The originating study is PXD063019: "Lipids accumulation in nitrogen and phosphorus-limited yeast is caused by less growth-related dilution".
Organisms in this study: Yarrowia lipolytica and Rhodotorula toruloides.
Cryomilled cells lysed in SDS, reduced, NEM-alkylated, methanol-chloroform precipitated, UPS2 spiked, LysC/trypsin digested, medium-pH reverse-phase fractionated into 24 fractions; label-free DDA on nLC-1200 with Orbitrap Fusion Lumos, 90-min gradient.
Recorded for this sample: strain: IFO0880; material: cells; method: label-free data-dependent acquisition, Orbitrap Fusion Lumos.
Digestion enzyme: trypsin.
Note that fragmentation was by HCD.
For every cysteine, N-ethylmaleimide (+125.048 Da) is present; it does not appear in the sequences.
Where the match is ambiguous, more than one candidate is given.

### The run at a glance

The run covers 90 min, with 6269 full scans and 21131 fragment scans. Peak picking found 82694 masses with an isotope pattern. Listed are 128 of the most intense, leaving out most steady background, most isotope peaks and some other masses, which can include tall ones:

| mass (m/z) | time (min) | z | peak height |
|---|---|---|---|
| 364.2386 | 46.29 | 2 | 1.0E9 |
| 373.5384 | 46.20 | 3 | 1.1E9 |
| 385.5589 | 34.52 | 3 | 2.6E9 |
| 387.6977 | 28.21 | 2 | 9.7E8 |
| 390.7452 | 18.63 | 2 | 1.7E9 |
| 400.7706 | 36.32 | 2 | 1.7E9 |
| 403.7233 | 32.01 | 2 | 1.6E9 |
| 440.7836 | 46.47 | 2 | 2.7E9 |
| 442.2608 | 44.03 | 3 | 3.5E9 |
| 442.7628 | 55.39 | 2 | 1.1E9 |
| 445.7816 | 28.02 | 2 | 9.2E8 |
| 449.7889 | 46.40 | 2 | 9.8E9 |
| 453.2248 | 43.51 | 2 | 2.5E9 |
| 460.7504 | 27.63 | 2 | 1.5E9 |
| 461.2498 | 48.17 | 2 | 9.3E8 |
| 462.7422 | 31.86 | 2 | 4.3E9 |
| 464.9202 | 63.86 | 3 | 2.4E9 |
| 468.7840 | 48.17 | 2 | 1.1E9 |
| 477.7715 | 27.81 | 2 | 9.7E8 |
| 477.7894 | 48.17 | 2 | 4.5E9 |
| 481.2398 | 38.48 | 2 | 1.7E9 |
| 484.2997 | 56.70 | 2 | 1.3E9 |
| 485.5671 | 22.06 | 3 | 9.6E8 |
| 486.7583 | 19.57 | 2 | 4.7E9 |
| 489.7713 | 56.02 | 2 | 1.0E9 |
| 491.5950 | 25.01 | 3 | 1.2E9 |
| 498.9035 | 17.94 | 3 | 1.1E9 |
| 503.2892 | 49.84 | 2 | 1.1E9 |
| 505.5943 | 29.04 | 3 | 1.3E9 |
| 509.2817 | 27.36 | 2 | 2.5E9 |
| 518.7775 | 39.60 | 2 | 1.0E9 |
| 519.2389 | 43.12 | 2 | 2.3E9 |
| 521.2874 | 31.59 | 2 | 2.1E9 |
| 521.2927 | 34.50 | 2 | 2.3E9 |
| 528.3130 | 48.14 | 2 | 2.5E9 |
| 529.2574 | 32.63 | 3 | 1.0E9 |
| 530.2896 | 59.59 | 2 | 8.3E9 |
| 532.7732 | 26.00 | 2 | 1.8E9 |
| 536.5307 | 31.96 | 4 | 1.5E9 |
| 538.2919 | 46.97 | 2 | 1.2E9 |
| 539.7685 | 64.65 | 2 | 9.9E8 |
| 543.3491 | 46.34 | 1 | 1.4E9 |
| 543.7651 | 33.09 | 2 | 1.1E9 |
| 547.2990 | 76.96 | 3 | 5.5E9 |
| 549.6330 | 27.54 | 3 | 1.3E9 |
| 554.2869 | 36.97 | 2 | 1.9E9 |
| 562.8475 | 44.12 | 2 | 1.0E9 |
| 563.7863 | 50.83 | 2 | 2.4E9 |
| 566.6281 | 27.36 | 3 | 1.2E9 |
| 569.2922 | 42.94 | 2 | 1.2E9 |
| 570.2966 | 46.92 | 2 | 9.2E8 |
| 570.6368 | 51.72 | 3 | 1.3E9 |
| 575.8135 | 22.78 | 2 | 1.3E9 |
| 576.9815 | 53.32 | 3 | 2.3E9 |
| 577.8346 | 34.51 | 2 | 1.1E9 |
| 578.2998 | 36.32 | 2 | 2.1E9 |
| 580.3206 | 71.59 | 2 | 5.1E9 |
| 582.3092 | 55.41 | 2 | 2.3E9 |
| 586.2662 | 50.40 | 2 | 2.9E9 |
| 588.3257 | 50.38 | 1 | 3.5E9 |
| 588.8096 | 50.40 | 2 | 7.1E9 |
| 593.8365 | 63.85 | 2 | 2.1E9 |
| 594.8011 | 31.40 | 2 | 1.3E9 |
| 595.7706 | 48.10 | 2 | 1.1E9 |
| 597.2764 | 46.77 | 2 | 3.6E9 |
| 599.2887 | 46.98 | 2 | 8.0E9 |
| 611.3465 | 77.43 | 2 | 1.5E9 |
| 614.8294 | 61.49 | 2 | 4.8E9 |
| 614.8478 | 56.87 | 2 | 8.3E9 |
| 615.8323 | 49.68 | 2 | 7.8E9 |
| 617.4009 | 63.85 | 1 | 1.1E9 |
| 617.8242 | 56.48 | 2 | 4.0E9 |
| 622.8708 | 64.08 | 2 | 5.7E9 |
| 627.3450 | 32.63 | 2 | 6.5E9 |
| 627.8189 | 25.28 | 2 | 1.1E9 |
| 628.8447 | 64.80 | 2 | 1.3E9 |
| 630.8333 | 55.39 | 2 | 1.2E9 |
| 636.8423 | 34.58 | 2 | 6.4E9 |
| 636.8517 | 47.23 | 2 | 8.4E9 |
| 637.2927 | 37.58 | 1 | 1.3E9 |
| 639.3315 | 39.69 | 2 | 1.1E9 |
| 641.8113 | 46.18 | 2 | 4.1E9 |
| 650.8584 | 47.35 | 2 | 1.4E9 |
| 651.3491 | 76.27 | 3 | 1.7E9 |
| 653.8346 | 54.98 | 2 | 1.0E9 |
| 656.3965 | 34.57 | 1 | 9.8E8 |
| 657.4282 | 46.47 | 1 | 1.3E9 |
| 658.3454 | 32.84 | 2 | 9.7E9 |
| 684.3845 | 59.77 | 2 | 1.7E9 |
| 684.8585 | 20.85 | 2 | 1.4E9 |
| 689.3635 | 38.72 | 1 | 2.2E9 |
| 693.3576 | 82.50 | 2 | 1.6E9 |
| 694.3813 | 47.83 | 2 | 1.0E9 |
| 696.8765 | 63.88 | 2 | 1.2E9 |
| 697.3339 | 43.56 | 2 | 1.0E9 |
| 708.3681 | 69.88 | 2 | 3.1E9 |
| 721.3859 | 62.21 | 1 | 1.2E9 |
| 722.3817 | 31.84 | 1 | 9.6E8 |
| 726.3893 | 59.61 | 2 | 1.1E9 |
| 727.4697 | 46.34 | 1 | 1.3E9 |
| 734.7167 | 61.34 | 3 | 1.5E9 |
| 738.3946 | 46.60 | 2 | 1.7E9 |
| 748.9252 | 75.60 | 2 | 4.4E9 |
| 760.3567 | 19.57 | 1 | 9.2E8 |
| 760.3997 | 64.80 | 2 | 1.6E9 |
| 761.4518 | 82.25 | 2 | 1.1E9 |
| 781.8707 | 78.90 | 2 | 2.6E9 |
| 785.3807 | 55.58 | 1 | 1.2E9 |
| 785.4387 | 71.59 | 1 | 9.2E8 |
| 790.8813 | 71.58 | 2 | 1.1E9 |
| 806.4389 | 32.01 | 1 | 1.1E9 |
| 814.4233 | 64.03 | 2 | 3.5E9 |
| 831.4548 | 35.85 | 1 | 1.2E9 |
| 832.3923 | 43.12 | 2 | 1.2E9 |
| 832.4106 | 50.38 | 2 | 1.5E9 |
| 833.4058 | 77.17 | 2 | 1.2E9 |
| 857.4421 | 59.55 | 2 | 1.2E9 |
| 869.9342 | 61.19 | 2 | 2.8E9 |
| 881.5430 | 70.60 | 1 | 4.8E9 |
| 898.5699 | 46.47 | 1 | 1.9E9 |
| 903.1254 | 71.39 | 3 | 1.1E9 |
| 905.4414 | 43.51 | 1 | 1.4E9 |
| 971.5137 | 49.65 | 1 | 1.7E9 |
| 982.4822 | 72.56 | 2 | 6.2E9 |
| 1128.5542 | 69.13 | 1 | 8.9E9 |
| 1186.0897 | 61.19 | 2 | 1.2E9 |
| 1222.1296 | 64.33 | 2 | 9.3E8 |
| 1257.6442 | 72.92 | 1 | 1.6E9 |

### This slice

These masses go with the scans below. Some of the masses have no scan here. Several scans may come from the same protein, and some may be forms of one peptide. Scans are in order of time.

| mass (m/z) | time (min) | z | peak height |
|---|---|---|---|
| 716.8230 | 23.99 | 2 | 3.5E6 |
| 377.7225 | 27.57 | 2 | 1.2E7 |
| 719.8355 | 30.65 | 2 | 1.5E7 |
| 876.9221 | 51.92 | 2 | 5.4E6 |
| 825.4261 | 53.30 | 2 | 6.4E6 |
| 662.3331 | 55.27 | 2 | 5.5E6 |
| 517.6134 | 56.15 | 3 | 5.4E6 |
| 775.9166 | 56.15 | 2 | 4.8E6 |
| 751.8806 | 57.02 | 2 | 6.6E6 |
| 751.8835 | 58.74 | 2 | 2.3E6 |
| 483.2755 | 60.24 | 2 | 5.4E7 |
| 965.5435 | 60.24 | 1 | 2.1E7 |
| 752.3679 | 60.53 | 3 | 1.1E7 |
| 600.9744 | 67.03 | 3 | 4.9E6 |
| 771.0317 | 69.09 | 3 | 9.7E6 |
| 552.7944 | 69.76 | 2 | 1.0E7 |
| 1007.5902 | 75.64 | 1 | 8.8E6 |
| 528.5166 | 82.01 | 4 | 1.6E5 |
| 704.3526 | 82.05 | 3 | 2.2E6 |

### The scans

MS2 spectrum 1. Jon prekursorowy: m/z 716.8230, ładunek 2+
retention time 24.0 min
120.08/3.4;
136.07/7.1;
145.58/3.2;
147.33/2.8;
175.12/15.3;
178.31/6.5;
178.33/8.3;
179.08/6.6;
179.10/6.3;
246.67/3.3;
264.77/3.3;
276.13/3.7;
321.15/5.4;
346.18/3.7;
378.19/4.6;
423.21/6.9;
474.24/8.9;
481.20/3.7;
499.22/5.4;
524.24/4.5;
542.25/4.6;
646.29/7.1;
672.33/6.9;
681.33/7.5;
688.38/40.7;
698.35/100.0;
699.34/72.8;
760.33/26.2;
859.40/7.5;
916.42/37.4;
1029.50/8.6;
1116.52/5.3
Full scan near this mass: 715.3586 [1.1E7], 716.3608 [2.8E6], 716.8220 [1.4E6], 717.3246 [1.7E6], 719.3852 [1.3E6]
Ions assigned: 175.12 y1, 474.24 y6, 499.22 b6-18, 646.29 y8, 760.33 y9, 859.40 y10, 916.42 y11, 1029.50 y12
Putative peptide: GDGSSLGVNGDAGGGGR - 0.90

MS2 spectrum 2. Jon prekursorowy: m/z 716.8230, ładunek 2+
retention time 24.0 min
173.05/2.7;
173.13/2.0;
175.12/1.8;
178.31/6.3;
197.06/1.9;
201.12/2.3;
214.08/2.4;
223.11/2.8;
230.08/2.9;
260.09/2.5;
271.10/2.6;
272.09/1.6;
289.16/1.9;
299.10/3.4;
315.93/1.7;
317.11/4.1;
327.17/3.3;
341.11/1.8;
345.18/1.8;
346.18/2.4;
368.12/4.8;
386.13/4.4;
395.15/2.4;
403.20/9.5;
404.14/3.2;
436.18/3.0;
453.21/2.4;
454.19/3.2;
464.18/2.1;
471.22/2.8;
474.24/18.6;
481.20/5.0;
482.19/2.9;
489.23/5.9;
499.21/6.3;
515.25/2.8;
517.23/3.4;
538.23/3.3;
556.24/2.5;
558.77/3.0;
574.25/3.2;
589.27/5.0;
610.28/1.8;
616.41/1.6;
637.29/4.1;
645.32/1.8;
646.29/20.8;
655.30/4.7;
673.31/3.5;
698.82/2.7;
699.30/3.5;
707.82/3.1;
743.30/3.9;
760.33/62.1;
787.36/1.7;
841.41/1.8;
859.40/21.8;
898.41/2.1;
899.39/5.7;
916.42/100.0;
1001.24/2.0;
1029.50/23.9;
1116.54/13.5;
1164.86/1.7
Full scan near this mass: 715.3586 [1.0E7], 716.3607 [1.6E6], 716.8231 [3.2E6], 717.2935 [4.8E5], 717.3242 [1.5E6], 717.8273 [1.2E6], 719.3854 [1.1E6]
Same precursor as scan 1 and at about the same time. The peaks in common include that scan's y1, y6, y8, y9, y10, y11 and y12.
Ions assigned: 173.05 b2, 173.13 int(SL-28), 175.12 y1, 201.12 int(SL), 230.08 b3, 260.09 int(DGS), 289.16 y3, 299.10 b4-18, 317.11 b4, 345.18 int(GSSL), 346.18 y4, 386.13 b5-18, 403.20 y5, 404.14 b5, 474.24 y6, 489.23 a6, 499.21 b6-18, 515.25 y12^2+, 517.23 b6, 556.24 b7-18, 558.77 y13^2+, 574.25 b7, 589.27 y7, 645.32 a8, 646.29 y8, 655.30 b8-18, 673.31 b8, 707.82 p-18^2+, 743.30 y9-17, 760.33 y9, 787.36 b9, 859.40 y10, 898.41 y11-18, 899.39 y11-17, 916.42 y11, 1029.50 y12, 1116.54 y13
Putative peptide: GDGSSLGVNGDAGGGGR - 0.99

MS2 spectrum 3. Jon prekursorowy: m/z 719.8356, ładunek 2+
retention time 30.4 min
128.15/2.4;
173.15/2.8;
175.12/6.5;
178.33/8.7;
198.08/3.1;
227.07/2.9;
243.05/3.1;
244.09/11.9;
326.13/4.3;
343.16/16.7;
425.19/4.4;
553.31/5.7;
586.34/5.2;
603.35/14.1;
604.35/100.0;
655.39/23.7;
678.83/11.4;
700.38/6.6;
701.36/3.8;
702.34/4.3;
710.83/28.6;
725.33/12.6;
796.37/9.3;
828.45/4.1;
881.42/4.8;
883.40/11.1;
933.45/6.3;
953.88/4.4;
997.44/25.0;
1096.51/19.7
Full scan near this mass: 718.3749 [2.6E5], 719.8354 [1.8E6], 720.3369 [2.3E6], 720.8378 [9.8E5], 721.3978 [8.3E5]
Ions assigned: 227.07 b2-17, 244.09 b2, 326.13 b3-17, 343.16 b3, 425.19 y3, 710.83 p-18^2+, 725.33 y6, 796.37 y7, 883.40 y8, 933.45 y9-64, 997.44 y9, 1096.51 y10
Putative peptide: QDVVNSAAQTMM(ox)K - 0.55 or QDVVNSAAQTM(ox)MK - 0.45
Positional isomers that this scan does not fully resolve.

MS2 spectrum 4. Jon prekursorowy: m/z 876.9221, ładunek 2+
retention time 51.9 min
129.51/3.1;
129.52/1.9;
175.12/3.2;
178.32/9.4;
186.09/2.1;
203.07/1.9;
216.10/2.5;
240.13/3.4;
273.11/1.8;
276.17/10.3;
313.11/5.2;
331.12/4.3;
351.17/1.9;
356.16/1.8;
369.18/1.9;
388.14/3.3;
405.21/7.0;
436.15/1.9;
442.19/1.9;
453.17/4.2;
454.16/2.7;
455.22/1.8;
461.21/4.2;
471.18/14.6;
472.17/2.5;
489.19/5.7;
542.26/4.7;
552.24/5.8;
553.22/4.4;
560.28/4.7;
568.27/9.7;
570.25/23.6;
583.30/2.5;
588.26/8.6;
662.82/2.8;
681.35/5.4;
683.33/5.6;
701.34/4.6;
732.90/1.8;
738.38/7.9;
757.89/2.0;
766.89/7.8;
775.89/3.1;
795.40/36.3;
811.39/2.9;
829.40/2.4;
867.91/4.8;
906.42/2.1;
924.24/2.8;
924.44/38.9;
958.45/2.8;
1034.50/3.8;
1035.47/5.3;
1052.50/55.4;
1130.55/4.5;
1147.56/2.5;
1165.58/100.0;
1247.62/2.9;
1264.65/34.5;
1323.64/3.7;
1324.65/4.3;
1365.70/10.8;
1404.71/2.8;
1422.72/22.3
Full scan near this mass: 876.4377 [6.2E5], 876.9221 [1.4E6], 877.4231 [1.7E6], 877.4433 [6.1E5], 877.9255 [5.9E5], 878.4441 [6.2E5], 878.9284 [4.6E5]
Ions assigned: 175.12 y1, 186.09 int(QG), 203.07 b2, 216.10 int(SQ), 276.17 y2, 313.11 b3-18, 331.12 b3, 388.14 b4, 405.21 y3, 471.18 b5-18, 472.17 b5-17, 489.19 b5, 568.27 y4, 570.25 b6-18, 583.30 y10^2+, 588.26 b6, 681.35 y5, 683.33 b7-18, 701.34 b7, 738.38 y6, 766.89 y14-18^2+, 775.89 y14^2+, 795.40 y7, 811.39 b8-18, 829.40 b8, 867.91 p-18^2+, 906.42 y8-18, 924.44 y8, 958.45 b9, 1035.47 y9-17, 1052.50 y9, 1165.58 y10, 1247.62 y11-17, 1264.65 y11, 1365.70 y12, 1404.71 y13-18, 1422.72 y13
Putative peptide: DSQGTVLQEGGLYETR - 0.99

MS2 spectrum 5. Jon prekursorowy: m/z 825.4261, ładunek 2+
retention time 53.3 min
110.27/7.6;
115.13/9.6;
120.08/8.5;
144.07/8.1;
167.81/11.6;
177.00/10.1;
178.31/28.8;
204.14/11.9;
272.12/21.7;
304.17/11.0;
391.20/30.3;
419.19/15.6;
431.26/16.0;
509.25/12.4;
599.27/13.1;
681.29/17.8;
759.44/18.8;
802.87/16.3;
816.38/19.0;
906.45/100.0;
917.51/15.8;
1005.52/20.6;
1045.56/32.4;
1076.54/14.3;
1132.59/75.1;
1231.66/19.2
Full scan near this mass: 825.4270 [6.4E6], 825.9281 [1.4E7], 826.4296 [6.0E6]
Ions assigned: 120.08 F immonium, 204.14 y2, 272.12 b3, 304.17 int(GFV), 391.20 a4, 419.19 b4, 431.26 y5, 759.44 y9, 917.51 y11, 1045.56 y13, 1132.59 y14, 1231.66 y15
Putative peptide: VDGFVSGAGTGGTIAGVGK - 0.90

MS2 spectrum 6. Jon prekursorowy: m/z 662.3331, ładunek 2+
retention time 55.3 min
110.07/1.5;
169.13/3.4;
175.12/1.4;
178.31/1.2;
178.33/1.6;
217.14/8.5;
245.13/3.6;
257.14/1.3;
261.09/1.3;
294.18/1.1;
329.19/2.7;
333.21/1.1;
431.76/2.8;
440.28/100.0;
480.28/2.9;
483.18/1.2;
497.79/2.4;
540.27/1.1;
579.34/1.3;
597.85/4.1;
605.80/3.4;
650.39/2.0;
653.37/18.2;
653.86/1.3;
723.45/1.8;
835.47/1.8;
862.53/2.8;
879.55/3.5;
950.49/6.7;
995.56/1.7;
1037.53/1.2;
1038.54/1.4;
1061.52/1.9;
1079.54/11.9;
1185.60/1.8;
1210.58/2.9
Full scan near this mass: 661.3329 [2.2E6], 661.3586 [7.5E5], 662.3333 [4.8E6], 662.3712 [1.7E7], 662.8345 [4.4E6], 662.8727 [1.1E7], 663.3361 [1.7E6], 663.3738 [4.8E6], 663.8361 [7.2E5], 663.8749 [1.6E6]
Ions assigned: 217.14 a2, 245.13 b2, 333.21 y3, 480.28 y4, 540.27 y10^2+, 579.34 y5, 605.80 y11^2+, 650.39 y6, 835.47 y8, 950.49 y9, 1061.52 y10-18, 1079.54 y10, 1210.58 y11
Putative peptide: IMEDGQAVFSVK - 0.99

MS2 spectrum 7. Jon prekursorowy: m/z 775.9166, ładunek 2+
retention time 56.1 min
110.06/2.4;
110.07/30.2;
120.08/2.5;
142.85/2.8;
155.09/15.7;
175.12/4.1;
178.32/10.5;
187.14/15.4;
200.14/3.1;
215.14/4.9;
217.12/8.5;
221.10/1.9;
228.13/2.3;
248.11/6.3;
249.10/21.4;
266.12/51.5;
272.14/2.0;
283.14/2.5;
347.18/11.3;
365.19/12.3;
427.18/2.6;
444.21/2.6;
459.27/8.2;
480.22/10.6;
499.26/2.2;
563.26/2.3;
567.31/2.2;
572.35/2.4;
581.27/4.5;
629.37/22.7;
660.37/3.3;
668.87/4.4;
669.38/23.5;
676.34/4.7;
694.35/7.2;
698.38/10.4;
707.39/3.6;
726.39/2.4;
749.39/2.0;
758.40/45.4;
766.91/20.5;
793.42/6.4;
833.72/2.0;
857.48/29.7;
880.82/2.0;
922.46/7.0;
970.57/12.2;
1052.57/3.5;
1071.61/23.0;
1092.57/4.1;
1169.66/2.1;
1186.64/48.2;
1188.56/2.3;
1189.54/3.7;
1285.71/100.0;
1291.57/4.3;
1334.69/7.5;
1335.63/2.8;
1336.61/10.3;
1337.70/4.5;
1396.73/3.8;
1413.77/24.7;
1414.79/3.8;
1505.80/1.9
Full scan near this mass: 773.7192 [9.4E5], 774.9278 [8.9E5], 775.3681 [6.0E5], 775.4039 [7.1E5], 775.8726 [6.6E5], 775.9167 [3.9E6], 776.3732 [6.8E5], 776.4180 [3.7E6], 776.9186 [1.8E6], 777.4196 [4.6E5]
Ions assigned: 110.07 H immonium, 175.12 y1, 187.14 int(TI-28), 200.14 int(QV-28), 215.14 int(TI), 228.13 int(QV), 248.11 b2-18, 249.10 b2-17, 266.12 b2, 272.14 y2-17, 347.18 b3-18, 365.19 b3, 444.21 int(QVDT), 459.27 y4, 480.22 b4, 563.26 b5-18, 572.35 y5, 581.27 b5, 629.37 y6, 676.34 b6-18, 694.35 b6, 698.38 y13-18^2+, 707.39 y13^2+, 766.91 p-18^2+, 793.42 b7, 857.48 y8, 922.46 b8, 970.57 y9, 1071.61 y10, 1092.57 b10, 1186.64 y11, 1285.71 y12, 1396.73 y13-17, 1413.77 y13
Putative peptide: HQVDTIVEGIGLNR - 0.95

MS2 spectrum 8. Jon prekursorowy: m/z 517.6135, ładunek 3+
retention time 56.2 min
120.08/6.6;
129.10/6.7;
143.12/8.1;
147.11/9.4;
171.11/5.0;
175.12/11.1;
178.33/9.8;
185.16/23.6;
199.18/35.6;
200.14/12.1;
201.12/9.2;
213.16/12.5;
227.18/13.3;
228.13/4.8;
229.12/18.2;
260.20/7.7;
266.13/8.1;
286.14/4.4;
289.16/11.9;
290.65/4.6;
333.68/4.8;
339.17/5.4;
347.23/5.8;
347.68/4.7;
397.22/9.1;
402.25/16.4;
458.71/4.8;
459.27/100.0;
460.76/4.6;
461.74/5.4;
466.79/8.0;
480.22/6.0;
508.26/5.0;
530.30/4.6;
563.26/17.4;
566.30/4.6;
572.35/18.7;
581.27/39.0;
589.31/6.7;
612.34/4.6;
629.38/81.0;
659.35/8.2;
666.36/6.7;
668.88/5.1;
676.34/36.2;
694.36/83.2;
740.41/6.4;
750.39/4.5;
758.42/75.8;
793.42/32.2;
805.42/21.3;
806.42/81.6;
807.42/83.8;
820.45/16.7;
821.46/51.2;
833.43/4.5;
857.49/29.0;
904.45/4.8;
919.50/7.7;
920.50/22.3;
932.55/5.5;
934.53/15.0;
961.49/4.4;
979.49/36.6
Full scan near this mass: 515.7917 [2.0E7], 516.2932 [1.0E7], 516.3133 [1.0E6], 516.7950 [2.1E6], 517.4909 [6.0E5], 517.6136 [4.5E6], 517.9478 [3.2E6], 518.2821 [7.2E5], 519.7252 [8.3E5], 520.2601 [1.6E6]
The same neutral mass as scan 7, in a different charge state and at about the same time. Recurring here: scan 7's b5, b6, b7, y1, y4, y5, y6 and y8.
Ions assigned: 143.12 int(GI-28), 171.11 int(GI), 175.12 y1, 185.16 int(IV-28), 200.14 int(QV-28), 201.12 int(VE-28), 213.16 int(IV), 228.13 int(QV), 229.12 int(VE), 266.13 b2, 286.14 int(VEG), 289.16 y2, 339.17 b6-17^2+, 347.68 b6^2+, 397.22 b7^2+, 402.25 y3, 459.27 y4, 461.74 b8^2+, 480.22 b4, 563.26 b5-18, 566.30 b11-18^2+, 572.35 y5, 581.27 b5, 612.34 y6-17, 629.38 y6, 666.36 a6, 676.34 b6-18, 694.36 b6, 740.41 y7-18, 758.42 y7, 793.42 b7, 857.49 y8, 904.45 b8-18, 961.49 b9-18, 979.49 b9
Putative peptide: HQVDTIVEGIGLNR - 0.95

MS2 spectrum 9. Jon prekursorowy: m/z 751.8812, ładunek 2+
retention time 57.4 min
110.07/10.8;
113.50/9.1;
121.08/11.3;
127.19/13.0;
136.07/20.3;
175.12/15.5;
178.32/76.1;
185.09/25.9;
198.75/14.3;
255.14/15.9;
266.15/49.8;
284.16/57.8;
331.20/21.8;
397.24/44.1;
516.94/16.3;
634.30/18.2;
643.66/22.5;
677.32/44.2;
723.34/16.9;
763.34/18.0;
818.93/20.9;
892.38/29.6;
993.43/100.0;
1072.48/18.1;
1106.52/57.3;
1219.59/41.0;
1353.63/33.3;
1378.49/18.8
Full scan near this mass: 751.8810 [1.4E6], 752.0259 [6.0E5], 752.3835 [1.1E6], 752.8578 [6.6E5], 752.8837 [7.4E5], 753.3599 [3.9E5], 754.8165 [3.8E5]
Ions assigned: 185.09 b2, 266.15 b3-18, 284.16 b3, 397.24 b4, 634.30 y6, 763.34 y7, 892.38 y8, 993.43 y9, 1106.52 y10, 1219.59 y11
Putative peptide: PSVLLTEEGDLSDK - 0.99

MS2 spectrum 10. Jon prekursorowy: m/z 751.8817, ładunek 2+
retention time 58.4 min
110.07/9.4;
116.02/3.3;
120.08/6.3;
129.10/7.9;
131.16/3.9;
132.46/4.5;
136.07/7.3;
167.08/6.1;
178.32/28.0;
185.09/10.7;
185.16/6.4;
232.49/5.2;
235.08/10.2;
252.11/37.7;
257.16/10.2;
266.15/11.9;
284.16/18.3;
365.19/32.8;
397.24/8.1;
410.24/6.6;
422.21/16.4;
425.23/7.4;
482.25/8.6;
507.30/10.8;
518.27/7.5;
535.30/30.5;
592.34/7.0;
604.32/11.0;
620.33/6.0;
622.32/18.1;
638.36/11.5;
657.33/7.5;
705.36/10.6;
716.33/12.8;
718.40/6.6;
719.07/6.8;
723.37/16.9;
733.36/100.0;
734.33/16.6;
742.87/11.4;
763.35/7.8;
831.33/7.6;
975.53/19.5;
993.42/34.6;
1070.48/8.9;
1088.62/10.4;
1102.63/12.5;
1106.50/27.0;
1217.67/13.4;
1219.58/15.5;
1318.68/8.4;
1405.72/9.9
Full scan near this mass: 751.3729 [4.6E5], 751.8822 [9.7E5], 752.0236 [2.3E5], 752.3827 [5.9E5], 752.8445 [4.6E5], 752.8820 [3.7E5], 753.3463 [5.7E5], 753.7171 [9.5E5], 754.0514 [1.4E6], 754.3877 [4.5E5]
Same precursor as scan 9. The peaks in common include that scan's b2, b3, b4, y7, y9, y10 and y11.
Ions assigned: 129.10 y1-18, 167.08 b2-18, 185.09 b2, 266.15 b3-18, 284.16 b3, 397.24 b4, 742.87 p-18^2+, 763.35 y7, 993.42 y9, 1106.50 y10, 1219.58 y11, 1318.68 y12, 1405.72 y13
Putative peptide: PSVLLTEEGDLSDK - 0.90

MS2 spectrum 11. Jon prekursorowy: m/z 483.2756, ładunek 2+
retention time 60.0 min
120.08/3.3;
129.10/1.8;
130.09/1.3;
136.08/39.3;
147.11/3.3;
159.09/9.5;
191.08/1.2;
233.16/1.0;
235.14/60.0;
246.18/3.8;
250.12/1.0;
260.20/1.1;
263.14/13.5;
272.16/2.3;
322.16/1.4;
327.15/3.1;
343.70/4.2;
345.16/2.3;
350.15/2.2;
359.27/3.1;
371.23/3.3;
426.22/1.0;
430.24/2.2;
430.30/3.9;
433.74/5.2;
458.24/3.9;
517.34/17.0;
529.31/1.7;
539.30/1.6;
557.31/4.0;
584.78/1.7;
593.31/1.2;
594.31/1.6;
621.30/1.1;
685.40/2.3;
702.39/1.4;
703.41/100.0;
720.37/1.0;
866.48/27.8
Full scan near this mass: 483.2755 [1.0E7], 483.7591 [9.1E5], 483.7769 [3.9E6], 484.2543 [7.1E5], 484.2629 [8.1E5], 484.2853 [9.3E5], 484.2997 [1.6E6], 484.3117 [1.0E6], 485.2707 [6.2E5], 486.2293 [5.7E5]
Ions assigned: 129.10 y1-18, 130.09 y1-17, 136.08 Y immonium, 147.11 y1, 159.09 W immonium, 235.14 a2, 246.18 y2, 263.14 b2, 272.16 int(SAL), 322.16 int(YW-28), 327.15 int(WSA-18), 343.70 y6-17^2+, 345.16 int(WSA), 350.15 int(YW), 359.27 y3, 371.23 int(SALV), 430.30 y4, 433.74 y7^2+, 458.24 int(WSAL), 517.34 y5, 685.40 y6-18, 703.41 y6, 720.37 b6, 866.48 y7
Putative peptide: VYWSALVK - 0.99

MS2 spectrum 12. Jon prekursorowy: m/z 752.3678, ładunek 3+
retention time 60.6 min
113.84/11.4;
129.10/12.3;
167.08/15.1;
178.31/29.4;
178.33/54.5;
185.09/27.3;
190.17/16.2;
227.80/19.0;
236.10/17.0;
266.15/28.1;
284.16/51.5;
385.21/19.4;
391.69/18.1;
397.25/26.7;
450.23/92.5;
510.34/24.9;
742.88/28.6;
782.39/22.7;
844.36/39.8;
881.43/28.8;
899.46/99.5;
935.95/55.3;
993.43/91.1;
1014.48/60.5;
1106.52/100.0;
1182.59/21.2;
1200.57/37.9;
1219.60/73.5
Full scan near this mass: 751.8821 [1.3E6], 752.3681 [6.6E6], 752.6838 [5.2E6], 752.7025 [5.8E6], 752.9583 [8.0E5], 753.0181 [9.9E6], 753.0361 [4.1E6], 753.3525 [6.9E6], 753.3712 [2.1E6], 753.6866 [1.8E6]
Ions assigned: 129.10 y1-18, 385.21 b4, 450.23 y8^2+, 881.43 y8-18, 899.46 y8, 935.95 y18^2+, 1014.48 y9, 1182.59 y11-18, 1200.57 y11
Putative peptide: SSPLADAAGWVSVDPSTTQHTK - 0.60

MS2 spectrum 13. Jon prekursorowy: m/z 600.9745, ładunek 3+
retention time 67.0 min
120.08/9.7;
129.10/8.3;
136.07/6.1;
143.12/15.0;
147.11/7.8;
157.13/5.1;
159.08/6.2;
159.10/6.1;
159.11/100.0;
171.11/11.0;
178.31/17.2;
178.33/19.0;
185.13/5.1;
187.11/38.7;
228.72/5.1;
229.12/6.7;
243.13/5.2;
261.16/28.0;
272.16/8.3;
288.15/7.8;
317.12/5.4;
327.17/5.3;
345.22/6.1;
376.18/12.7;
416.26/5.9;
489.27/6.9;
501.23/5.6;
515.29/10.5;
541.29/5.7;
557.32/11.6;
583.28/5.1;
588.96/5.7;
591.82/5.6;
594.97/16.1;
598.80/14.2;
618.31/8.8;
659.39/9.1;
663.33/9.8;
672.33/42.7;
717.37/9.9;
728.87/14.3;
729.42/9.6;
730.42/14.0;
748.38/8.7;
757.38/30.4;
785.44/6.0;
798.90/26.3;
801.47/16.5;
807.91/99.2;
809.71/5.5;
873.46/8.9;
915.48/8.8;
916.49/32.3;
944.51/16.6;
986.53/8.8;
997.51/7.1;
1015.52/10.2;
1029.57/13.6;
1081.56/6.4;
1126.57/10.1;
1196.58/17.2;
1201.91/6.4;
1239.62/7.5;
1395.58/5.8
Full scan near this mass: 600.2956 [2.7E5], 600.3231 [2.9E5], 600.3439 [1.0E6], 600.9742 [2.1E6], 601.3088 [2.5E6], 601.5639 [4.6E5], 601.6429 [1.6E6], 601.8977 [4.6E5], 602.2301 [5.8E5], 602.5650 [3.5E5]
Ions assigned: 120.08 F immonium, 129.10 y1-18, 143.12 int(GL-28), 147.11 y1, 159.08 int(TG), 159.11 a2, 171.11 int(GL), 187.11 b2, 229.12 int(VE), 243.13 int(EI), 261.16 y2, 272.16 int(TGL), 288.15 b3, 327.17 b4-18, 376.18 y3, 489.27 y4, 541.29 y9^2+, 594.97 p-18^3+, 598.80 y10^2+, 618.31 y5, 663.33 y11-18^2+, 672.33 y11^2+, 717.37 y6, 728.87 y12^2+, 748.38 y13-18^2+, 757.38 y13^2+, 798.90 y14-18^2+, 807.91 y14^2+, 944.51 y8, 1081.56 y9, 1196.58 y10
Putative peptide: SVTGLFN(deam)HNLVEIDNK - 0.99

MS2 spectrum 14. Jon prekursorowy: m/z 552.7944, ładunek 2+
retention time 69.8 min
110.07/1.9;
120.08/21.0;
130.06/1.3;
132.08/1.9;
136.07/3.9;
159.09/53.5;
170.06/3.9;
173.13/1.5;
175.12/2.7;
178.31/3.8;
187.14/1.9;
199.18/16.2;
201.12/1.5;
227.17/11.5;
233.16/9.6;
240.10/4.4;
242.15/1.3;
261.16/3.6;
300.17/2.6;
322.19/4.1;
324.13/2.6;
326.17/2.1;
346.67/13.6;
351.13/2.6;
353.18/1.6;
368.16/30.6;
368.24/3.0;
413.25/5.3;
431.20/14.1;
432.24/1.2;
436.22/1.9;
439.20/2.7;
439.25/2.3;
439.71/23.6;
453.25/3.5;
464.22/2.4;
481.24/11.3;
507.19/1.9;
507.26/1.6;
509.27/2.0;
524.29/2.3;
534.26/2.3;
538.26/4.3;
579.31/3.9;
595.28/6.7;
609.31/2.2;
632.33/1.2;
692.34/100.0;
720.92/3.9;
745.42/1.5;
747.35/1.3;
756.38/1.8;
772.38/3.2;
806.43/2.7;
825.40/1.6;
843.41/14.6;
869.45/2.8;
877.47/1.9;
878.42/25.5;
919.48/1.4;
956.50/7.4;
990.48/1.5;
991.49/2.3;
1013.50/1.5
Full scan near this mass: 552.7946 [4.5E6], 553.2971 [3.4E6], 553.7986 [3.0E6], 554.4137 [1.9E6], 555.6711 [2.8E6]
Ions assigned: 120.08 F immonium, 159.09 W immonium, 175.12 y1, 199.18 a2, 227.17 b2, 300.17 int(LW), 322.19 y2, 346.67 y6^2+, 413.25 b3, 431.20 y7-17^2+, 439.71 y7^2+, 538.26 y4, 595.28 y5, 692.34 y6, 878.42 y7, 991.49 y8
Putative peptide: LLWPGSEFR - 0.99

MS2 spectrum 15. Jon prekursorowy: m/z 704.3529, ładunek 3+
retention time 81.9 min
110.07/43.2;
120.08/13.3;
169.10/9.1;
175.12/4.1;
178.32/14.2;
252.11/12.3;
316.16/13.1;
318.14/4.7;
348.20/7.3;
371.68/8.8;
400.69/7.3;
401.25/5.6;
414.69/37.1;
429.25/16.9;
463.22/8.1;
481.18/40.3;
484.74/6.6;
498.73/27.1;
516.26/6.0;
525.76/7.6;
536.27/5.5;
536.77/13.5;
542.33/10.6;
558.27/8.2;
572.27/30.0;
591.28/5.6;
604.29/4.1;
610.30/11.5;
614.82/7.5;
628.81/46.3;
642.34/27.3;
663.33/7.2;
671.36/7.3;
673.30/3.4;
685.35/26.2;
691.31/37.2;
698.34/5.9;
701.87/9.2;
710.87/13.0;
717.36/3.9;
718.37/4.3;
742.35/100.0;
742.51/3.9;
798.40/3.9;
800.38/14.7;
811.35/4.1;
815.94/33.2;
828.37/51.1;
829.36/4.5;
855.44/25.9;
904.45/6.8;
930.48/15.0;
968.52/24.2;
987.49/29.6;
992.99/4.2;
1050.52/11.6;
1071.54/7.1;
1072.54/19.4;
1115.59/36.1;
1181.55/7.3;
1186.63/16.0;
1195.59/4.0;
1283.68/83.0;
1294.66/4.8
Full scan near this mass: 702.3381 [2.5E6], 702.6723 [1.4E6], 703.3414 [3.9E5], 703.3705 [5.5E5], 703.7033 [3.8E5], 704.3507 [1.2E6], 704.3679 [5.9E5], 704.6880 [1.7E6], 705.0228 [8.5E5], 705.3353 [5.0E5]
Ions assigned: 110.07 H immonium, 120.08 F immonium, 169.10 int(PA), 175.12 y1, 252.11 b2, 316.16 int(PAF), 348.20 int(PLH), 371.68 y5^2+, 414.69 b7^2+, 429.25 int(PAFL), 463.22 b8^2+, 481.18 b4, 498.73 b9^2+, 516.26 y3, 542.33 int(PAFLI), 572.27 b10^2+, 628.81 b11^2+, 642.34 y10^2+, 673.30 b6-18, 685.35 b12^2+, 691.31 b6, 698.34 p-18^3+, 701.87 y11-18^2+, 710.87 y11^2+, 742.35 y5, 798.40 b14^2+, 800.38 a7, 811.35 b7-17, 815.94 y13^2+, 828.37 b7, 855.44 y6, 930.48 y15^2+, 968.52 y7, 987.49 y16^2+, 1115.59 y8, 1186.63 y9, 1283.68 y10
Putative peptide: HNNDPLHPAFLIPELCR - 0.99

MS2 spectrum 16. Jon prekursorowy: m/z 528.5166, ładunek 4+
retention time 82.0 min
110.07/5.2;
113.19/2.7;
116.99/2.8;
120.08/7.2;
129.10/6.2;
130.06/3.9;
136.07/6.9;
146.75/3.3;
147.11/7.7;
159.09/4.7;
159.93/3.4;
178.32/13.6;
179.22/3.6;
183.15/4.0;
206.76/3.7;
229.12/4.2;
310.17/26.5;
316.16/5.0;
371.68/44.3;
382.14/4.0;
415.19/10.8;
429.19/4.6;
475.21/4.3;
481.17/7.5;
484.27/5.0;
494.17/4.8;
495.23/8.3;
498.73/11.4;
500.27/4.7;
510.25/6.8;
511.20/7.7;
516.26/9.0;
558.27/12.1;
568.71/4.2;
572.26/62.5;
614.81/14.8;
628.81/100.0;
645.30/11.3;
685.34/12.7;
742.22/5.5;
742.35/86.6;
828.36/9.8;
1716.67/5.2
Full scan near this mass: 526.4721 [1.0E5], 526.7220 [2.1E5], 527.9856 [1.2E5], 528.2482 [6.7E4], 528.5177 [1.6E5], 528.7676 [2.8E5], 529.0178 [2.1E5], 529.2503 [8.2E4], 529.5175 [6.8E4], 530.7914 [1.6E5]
The same neutral mass as scan 15, at another charge and at about the same time. Shared peaks include scan 15's b7, b9^2+, b10^2+, b11^2+, b12^2+, y3, y5 and y5^2+.
Ions assigned: 110.07 H immonium, 120.08 F immonium, 316.16 int(PAF), 371.68 y5^2+, 481.17 b4, 498.73 b9^2+, 516.26 y3, 572.26 b10^2+, 628.81 b11^2+, 645.30 y4, 685.34 b12^2+, 742.35 y5, 828.36 b7
Putative peptide: HNNDPLHPAFLIPELCR - 0.99

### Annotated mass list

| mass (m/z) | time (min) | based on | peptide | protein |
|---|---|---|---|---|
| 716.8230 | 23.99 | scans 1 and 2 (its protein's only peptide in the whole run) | GDGSSLGVNGDAGGGGR | Ethanolaminephosphotransferase (A0A2S9ZWJ0) (rests on one peptide) |
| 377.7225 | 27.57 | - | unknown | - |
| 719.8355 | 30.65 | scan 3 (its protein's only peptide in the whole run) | QDVVNSAAQTMM(ox)K (site uncertain) | RHTO0S28e01530g1_1 (A0A061BRF8) (rests on one peptide) |
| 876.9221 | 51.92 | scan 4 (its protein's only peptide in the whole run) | DSQGTVLQEGGLYETR | Proteophosphoglycan 5 (A0A0K3CCB3) (rests on one peptide) |
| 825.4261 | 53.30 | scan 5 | VDGFVSGAGTGGTIAGVGK | cysteine synthase (A0A0K3CAU2) |
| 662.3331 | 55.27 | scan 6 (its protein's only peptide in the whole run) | IMEDGQAVFSVK | RHTO0S21e02696g1_1 (A0A061BG80) (rests on one peptide) |
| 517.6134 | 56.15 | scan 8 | HQVDTIVEGIGLNR | cysteine synthase (A0A0K3CAU2) |
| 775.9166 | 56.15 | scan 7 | HQVDTIVEGIGLNR | cysteine synthase (A0A0K3CAU2) |
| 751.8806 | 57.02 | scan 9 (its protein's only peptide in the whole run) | PSVLLTEEGDLSDK | Uncharacterized protein (A0A0K3CDJ4) (rests on one peptide) |
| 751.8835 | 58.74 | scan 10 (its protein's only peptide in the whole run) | PSVLLTEEGDLSDK | Uncharacterized protein (A0A0K3CDJ4) (rests on one peptide) |
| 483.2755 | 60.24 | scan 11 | VYWSALVK | Sulfide:quinone oxidoreductase, mitochondrial (A0A2T0ABX1) |
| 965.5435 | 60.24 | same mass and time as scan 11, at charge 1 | VYWSALVK | Sulfide:quinone oxidoreductase, mitochondrial (A0A2T0ABX1) |
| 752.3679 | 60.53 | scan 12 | SSPLADAAGWVSVDPSTTQHTK (uncertain) | Sulfide:quinone oxidoreductase, mitochondrial (A0A2T0ABX1), if the peptide is right |
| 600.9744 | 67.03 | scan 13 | SVTGLFN(deam)HNLVEIDNK | Sulfide:quinone oxidoreductase, mitochondrial (A0A2T0ABX1) |
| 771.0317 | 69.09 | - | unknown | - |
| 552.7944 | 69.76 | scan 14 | LLWPGSEFR | MDE1 |
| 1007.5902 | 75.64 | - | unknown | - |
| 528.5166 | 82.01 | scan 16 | HNNDPLHPAFLIPELCR | MDE1 |
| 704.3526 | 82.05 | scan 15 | HNNDPLHPAFLIPELCR | MDE1 |

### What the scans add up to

- Scans 5, 7 and 8: 2 peptides of cysteine synthase (FGENESH: predicted gene_3.315, A0A0K3CAU2). These scans cover residues 740-758 and 802-815 of its 970 residues.
- Scans 11 and 13: 2 peptides of Sulfide:quinone oxidoreductase, mitochondrial (AAT19DRAFT_13564, A0A2T0ABX1). These scans cover residues 249-264 and 421-428 of its 450 residues. Scan 12 may belong here too.
- Scans 14, 15 and 16: 2 peptides of Methylthioribulose-1-phosphate dehydratase (MDE1, A0A2T0A564). These scans cover residues 20-36 and 129-137 of its 243 residues.